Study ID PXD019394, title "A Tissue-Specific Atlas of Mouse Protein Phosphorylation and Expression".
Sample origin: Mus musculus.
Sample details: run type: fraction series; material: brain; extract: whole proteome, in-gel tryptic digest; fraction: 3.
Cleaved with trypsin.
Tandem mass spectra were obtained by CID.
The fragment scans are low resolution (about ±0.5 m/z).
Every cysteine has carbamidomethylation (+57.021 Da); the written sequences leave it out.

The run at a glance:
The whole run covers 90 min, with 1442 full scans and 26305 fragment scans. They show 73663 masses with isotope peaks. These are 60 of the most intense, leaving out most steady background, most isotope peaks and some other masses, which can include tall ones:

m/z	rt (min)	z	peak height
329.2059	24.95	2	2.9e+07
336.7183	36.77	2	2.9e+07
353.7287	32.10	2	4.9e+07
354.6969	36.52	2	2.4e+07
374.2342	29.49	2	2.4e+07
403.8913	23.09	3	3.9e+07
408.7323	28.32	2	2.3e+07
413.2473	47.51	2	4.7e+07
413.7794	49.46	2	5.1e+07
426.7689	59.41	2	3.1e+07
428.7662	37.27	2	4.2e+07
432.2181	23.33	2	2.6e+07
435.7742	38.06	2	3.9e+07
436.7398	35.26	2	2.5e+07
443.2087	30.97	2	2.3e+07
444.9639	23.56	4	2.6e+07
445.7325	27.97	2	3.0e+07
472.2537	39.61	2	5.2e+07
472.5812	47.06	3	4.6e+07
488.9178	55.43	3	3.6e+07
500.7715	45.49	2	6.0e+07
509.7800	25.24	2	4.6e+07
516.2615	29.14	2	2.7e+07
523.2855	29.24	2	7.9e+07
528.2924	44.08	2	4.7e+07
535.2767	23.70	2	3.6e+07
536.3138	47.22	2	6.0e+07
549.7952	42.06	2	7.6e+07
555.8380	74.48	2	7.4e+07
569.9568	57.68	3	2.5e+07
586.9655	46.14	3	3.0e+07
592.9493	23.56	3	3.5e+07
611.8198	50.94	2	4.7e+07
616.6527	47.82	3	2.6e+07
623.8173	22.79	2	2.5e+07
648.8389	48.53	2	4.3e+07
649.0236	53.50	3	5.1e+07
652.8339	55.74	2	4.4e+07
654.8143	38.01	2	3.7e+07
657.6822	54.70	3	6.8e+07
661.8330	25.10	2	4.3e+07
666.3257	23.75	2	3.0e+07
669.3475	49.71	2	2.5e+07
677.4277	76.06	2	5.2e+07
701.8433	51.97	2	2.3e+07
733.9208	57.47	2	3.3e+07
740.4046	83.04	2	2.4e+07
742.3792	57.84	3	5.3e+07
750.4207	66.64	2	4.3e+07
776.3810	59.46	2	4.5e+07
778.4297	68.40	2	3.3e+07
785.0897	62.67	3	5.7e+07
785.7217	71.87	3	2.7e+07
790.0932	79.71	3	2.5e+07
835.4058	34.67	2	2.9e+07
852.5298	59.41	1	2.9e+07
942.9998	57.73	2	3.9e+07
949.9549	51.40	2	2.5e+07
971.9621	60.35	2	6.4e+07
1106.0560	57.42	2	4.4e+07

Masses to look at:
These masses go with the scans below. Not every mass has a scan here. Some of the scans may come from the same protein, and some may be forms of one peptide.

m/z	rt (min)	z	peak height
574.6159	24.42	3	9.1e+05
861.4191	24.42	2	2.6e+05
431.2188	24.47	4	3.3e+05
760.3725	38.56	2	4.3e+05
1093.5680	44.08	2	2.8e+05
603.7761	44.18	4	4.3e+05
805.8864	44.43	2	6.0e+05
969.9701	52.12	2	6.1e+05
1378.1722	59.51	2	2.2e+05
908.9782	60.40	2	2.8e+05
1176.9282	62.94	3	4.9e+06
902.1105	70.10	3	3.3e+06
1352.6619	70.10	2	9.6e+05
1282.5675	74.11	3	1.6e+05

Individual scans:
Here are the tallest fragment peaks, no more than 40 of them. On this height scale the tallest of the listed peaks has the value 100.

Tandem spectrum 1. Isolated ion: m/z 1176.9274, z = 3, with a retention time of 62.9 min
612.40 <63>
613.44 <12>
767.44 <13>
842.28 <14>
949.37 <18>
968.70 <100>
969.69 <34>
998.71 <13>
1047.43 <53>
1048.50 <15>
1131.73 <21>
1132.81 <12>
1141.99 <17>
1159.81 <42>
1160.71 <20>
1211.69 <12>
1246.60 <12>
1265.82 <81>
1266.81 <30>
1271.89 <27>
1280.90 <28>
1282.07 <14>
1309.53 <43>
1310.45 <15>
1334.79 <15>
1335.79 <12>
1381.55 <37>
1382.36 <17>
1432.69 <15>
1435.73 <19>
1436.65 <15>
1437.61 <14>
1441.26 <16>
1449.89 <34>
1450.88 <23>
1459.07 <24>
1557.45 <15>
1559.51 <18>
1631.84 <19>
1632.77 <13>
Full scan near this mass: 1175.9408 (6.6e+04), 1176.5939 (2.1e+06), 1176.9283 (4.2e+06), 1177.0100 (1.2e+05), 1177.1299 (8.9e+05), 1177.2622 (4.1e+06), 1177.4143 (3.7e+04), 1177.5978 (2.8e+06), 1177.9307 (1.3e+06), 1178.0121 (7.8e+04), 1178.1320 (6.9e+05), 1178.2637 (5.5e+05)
Best match: VQAINQLGSSPDPQPVTLYSGEDYPSTAPVIQR via the M+1 peak (0.50); or VQAIN(+0.98)QLGSSPDPQPVTLYSGEDYPSTAPVIQR (0.10); or VQAINQLGSSPDPQ(+0.98)PVTLYSGEDYPSTAPVIQR (0.05); or another sequence or form (0.35)
Peak labels for the first candidate:
y5 612.40
y5 iso1 613.44
b7 767.44
y17^2+ 949.37
y9 968.70
y9 iso1 969.69
y18^2+ 998.71
y19^2+ 1047.43
y10 1131.73
y10 iso1 1132.81
b22^2+ 1141.99
y21^2+ 1159.81
y11 1246.60
y23^2+ 1265.82
b24-18^2+ 1271.89
b24^2+ 1280.90
y24^2+ 1309.53
y26^2+ 1381.55
y13 1432.69
b14 1435.73
b14 iso1 1436.65
b28-18^2+ 1449.89
b28^2+ 1459.07
b16 1631.84
b16 iso1 1632.77

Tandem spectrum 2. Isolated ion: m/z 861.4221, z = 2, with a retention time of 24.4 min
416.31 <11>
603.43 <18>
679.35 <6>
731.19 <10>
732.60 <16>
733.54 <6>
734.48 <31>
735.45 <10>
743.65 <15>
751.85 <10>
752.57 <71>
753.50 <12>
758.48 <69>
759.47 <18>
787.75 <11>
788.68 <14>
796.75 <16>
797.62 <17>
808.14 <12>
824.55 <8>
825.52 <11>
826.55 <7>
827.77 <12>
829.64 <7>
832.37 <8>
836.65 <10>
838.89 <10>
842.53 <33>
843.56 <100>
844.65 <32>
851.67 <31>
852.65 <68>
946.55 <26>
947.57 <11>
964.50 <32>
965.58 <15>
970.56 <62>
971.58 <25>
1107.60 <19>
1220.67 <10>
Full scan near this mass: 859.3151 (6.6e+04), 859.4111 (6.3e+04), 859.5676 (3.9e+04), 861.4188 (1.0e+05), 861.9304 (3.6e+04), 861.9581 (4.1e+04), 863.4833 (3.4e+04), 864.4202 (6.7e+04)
Best match: EKEDLHPDPEVQSAK (0.99)
Peak labels:
y4-17 416.31
b6-18 734.48
b6 752.57
b6 iso1 753.50
y7 758.48
y7 iso1 759.47
b7-17 832.37
p-18^2+ 852.65
b8-18 946.55
b8-18 iso1 947.57
b8 964.50
b8 iso1 965.58
y9 970.56
y9 iso1 971.58
y10 1107.60
y11 1220.67

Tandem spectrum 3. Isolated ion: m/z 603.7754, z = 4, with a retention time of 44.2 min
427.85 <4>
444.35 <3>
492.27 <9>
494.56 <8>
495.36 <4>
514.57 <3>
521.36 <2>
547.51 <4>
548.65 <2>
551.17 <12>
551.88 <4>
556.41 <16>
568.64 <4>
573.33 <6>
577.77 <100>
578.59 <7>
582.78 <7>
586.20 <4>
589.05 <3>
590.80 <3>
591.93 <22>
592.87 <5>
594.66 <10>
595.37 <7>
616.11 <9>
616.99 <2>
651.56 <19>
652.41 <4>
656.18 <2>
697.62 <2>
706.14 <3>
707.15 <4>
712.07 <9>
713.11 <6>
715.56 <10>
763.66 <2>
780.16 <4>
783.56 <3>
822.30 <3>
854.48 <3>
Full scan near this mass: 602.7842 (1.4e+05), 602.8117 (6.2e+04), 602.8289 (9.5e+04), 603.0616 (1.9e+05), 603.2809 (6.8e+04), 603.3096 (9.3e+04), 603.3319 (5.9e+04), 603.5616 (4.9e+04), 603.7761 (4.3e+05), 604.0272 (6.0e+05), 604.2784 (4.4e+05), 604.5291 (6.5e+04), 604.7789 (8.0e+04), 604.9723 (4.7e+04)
Best match: HHSDFTEEQAELTPHSYLDR (0.90)
Peak labels:
b8^2+ 492.27
y9^2+ 551.17
b9^2+ 556.41
b10^2+ 591.93
y10^2+ 616.11
y11^2+ 651.56
y12^2+ 715.56
b7 854.48

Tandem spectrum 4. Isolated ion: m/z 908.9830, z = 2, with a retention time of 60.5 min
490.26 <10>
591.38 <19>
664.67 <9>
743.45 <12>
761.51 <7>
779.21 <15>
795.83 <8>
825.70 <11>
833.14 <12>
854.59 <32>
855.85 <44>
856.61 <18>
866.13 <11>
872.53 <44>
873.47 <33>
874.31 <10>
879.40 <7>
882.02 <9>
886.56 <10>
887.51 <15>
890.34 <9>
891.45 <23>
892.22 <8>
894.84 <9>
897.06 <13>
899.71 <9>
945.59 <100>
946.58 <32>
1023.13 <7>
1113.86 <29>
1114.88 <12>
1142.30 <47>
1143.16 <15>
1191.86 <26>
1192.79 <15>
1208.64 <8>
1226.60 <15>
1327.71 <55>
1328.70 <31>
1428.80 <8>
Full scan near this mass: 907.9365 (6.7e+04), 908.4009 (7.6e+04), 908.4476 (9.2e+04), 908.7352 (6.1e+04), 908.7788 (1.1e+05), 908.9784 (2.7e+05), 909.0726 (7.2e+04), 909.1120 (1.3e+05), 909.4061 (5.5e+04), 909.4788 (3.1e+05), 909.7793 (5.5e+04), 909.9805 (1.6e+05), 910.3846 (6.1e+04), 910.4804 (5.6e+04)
Best match: IFQTPEGVPEQPSFLK (0.90)
Peak labels:
b4 490.26
y5 591.38
y12^2+ 664.67
y14^2+ 779.21
b8 872.53
y8 945.59
y8 iso1 946.58
b11-18 1208.64
b11 1226.60
y12 1327.71
y12 iso1 1328.70
y13 1428.80

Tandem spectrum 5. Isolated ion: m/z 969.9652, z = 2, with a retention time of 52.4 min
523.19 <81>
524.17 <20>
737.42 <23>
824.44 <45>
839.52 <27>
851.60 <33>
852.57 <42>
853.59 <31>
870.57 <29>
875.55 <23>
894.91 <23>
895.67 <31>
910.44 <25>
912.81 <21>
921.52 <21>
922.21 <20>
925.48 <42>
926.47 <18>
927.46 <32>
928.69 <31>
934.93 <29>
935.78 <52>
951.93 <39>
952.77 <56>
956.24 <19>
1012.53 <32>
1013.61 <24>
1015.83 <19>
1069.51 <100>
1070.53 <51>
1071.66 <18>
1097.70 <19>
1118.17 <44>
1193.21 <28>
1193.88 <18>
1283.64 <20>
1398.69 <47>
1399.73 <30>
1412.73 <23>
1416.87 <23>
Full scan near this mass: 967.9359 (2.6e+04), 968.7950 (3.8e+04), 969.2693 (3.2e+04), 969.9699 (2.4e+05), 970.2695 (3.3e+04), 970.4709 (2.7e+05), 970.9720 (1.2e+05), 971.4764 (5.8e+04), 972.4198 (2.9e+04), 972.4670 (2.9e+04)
Best match: no peptide assigned

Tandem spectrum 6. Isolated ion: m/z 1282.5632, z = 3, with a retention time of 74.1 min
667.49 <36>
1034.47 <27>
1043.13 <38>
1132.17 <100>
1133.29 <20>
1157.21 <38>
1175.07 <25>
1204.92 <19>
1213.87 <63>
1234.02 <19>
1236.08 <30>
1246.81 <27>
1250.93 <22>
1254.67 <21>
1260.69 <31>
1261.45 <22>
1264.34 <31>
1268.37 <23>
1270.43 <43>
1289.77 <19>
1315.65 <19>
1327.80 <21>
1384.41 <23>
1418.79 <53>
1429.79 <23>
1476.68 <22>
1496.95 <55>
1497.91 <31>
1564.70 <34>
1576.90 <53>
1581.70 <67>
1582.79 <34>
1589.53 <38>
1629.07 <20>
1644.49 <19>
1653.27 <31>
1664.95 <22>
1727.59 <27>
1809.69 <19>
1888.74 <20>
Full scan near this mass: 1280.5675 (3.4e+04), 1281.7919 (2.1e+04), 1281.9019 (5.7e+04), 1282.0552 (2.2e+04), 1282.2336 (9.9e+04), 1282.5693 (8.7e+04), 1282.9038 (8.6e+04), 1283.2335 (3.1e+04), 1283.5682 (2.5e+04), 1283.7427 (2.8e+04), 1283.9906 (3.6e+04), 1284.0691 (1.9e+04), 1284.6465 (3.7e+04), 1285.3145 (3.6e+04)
Best match: NM(+15.99)QPTESADSLVEYGEGDQSIFNEDGSFIGAYTGAK via the M+2 peak (0.75); or NM(+15.99)QPTESADSLVEYGEGDQ(+0.98)SIFNEDGSFIGAYTGAK via the M+1 peak (0.10); or another sequence or form (0.15)
A deamidated peptide is hard to tell from a heavier isotope of the unmodified one.
Peak labels for the first candidate:
y7 667.49
b19^2+ 1034.47
y22^2+ 1132.17
y23^2+ 1213.87
b12 1289.77
y13 1315.65
y25^2+ 1327.80
y26^2+ 1384.41
b13 1418.79
y14 1429.79
y30^2+ or b14-17 1564.70
y15 1576.90
b14 1581.70
b14 iso1 1582.79
b29^2+ 1589.53
y31^2+ 1629.07
b31-18^2+ 1644.49
b31^2+ 1653.27

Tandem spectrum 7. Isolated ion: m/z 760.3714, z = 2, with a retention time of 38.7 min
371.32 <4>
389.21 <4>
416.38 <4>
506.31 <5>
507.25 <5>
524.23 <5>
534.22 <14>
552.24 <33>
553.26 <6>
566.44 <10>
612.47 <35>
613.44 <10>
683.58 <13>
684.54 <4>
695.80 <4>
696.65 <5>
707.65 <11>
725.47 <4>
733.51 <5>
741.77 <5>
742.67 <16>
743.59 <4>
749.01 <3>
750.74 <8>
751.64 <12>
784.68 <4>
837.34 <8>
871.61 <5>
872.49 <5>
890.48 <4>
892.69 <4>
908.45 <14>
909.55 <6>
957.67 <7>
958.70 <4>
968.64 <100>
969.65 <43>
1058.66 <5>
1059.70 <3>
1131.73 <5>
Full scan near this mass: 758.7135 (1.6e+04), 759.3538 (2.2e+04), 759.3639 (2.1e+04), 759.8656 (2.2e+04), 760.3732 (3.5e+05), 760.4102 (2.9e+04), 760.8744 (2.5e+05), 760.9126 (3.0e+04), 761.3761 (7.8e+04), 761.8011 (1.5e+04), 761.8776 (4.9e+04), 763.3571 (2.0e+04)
Best match: SGEDYPSTAPVIQR (0.99)
Peak labels:
b4-18 371.32
b4 389.21
y3 416.38
a5 524.23
b5-18 534.22
b5 552.24
b5 iso1 553.26
y10^2+ 566.44
y5 612.47
y5 iso1 613.44
y6 683.58
y6 iso1 684.54
p-18^2+ 751.64
y7 784.68
b8 837.34
y8 871.61
b9-18 890.48
b9 908.45
b9 iso1 909.55
y9 968.64
y9 iso1 969.65
y10 1131.73

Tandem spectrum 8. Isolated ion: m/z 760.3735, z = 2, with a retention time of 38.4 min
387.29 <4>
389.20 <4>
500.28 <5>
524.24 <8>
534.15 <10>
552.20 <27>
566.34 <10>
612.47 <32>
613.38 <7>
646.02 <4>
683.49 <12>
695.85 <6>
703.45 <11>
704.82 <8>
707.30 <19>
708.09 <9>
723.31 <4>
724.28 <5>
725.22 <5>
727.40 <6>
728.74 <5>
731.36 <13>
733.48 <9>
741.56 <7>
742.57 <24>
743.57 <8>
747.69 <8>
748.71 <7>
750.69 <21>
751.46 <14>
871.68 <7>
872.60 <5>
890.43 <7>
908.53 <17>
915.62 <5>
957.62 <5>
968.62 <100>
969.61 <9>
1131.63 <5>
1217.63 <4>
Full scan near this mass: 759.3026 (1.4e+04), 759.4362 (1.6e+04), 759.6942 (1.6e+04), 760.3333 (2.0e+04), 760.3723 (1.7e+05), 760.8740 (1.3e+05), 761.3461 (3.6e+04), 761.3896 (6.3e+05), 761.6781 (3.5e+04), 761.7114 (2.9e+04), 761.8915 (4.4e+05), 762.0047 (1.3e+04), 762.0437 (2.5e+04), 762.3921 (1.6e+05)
The same precursor as scan 7 and at about the same time. The peaks in common include that scan's b5, b9, y5, y6, y8, y9, y10 and y10^2+.
Best match: SGEDYPSTAPVIQR (0.90)
Peak labels:
b4 389.20
a5 524.24
b5-18 534.15
b5 552.20
y10^2+ 566.34
y5 612.47
y5 iso1 613.38
y6 683.49
y8 871.68
b9-18 890.43
b9 908.53
y9 968.62
y9 iso1 969.61
y10 1131.63
b12 1217.63

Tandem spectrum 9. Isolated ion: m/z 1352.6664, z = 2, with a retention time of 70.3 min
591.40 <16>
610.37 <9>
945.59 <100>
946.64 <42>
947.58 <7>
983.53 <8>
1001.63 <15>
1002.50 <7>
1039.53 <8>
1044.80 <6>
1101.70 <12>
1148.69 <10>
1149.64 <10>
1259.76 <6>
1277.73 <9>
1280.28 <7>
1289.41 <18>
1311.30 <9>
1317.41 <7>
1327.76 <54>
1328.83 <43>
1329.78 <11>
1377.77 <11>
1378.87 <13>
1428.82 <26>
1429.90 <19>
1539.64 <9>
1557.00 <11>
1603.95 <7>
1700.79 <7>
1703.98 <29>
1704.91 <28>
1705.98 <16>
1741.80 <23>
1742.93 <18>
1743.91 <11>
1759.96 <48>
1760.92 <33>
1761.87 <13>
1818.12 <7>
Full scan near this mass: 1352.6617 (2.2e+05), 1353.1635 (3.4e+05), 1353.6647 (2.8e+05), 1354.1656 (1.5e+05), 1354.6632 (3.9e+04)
Compared with scan 4, this peptide measures about 887.37 Da heavier. Recurring here: scan 4's y5, y8, y12 and y13. Shifted by that mass: that scan's b4 to 1377.77 (b13 here), b8 to 1759.96 (b17 here).
Best match: GAGPESEPYIFQTPEGVPEQPSFLK (0.90)
Peak labels:
y5 591.40
b7-18 610.37
y8 945.59
y8 iso1 946.64
b10-18 983.53
b10 1001.63
b10 iso1 1002.50
y18^2+ 1039.53
y9 1044.80
y10 1101.70
b11 1148.69
b12-17 1259.76
y12 1327.76
y12 iso1 1328.83
b13 1377.77
y13 1428.82
y13 iso1 1429.90
y14 1557.00
b15 1603.95
y15 1703.98
y15 iso1 1704.91
b17 1759.96
b17 iso1 1760.92

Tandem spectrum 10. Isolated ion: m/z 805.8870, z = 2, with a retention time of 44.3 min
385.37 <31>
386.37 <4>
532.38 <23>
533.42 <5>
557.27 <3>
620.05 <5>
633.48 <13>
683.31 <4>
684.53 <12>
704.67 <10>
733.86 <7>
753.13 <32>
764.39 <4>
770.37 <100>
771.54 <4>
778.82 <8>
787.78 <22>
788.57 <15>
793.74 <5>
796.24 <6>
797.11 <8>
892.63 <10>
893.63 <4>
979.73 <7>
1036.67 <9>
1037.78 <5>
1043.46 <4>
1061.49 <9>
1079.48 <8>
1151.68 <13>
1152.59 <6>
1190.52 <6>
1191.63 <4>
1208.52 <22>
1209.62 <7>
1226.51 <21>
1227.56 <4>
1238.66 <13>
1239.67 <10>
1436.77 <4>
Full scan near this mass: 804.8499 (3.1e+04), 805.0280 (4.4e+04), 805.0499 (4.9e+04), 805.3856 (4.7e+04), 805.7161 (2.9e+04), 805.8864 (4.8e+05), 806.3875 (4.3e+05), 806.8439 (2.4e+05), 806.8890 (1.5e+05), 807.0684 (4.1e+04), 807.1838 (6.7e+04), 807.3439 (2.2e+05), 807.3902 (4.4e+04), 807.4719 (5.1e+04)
Best match: GSVESN(+0.98)GSSTATFPLR (0.98)
Peak labels:
y3 385.37
y3 iso1 386.37
y4 532.38
y4 iso1 533.42
b6-18 557.27
y12^2+ 620.05
y5 633.48
y13^2+ 684.53
y6 704.67
p-18^2+ 797.11
y8 892.63
y8 iso1 893.63
y9 979.73
y10 1036.67
y10 iso1 1037.78
b12-18 1061.49
b12 1079.48
y11 1151.68
y11 iso1 1152.59
b13-18 1208.52
b13 1226.51
b13 iso1 1227.56
y12 1238.66
y12 iso1 1239.67
b15 1436.77

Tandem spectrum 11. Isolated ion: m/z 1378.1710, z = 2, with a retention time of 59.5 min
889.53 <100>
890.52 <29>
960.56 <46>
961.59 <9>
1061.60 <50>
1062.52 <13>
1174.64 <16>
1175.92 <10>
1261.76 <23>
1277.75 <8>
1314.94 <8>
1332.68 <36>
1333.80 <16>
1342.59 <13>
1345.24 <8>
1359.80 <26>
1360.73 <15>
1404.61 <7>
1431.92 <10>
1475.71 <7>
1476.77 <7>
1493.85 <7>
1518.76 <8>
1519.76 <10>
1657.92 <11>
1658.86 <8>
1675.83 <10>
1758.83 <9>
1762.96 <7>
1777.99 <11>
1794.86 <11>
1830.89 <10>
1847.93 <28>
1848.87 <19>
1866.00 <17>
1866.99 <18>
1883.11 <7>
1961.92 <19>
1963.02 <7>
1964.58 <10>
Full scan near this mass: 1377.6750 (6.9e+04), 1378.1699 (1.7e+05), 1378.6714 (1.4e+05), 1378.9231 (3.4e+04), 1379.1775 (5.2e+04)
Best match: no confident match

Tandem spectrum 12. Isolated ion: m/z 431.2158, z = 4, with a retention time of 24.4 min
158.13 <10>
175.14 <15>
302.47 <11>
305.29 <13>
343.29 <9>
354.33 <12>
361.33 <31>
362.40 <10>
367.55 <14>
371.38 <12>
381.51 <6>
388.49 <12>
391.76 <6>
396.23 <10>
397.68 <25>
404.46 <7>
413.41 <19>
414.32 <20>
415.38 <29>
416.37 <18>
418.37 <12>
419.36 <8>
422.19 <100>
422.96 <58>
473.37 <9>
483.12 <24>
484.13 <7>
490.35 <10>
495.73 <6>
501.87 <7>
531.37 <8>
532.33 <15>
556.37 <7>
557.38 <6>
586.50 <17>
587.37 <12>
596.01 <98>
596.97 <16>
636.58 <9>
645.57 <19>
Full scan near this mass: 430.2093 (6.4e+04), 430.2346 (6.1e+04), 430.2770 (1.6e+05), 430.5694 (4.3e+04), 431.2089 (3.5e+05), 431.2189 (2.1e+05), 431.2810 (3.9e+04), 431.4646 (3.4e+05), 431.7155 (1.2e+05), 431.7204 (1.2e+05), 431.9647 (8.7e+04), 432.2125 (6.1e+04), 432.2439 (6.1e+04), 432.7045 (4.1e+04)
Best match: EKEDLHPDPEVQSAK (0.85); or another sequence or form (0.15)
Peak labels:
y3 305.29
b8^2+ or y13-18^3+ 483.12
b9^2+ 531.37
y5 532.33
b10^2+ 596.01
b11^2+ 645.57

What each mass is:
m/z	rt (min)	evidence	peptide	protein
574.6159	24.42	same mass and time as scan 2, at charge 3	EKEDLHPDPEVQSAK	Chl1
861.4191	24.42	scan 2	EKEDLHPDPEVQSAK	Chl1
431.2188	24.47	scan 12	EKEDLHPDPEVQSAK	Chl1
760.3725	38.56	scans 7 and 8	SGEDYPSTAPVIQR	Chl1
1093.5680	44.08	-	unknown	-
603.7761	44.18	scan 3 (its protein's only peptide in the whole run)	HHSDFTEEQAELTPHSYLDR	Raph1 (rests on one peptide)
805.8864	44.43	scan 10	GSVESN(+0.98)GSSTATFPLR	Chl1
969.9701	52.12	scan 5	unknown	-
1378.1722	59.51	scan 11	unknown	-
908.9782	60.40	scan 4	IFQTPEGVPEQPSFLK	Chl1
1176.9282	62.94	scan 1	VQAINQLGSSPDPQPVTLYSGEDYPSTAPVIQR via the M+1 peak (uncertain)	Chl1, if the peptide is right
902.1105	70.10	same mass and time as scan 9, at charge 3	GAGPESEPYIFQTPEGVPEQPSFLK	Chl1
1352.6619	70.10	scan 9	GAGPESEPYIFQTPEGVPEQPSFLK	Chl1
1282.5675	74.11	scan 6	NM(+15.99)QPTESADSLVEYGEGDQSIFNEDGSFIGAYTGAK via the M+2 peak (uncertain)	Chl1

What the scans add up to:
- Scans 2, 4, 6, 7, 8, 9, 10 and 12: 6 peptides of Neural cell adhesion molecule L1-like protein (Chl1, P70232). These scans cover residues 804-817, 899-923, 1116-1130, 1155-1190 and 1193-1208 of its 1209 residues. Scan 1 may belong here too.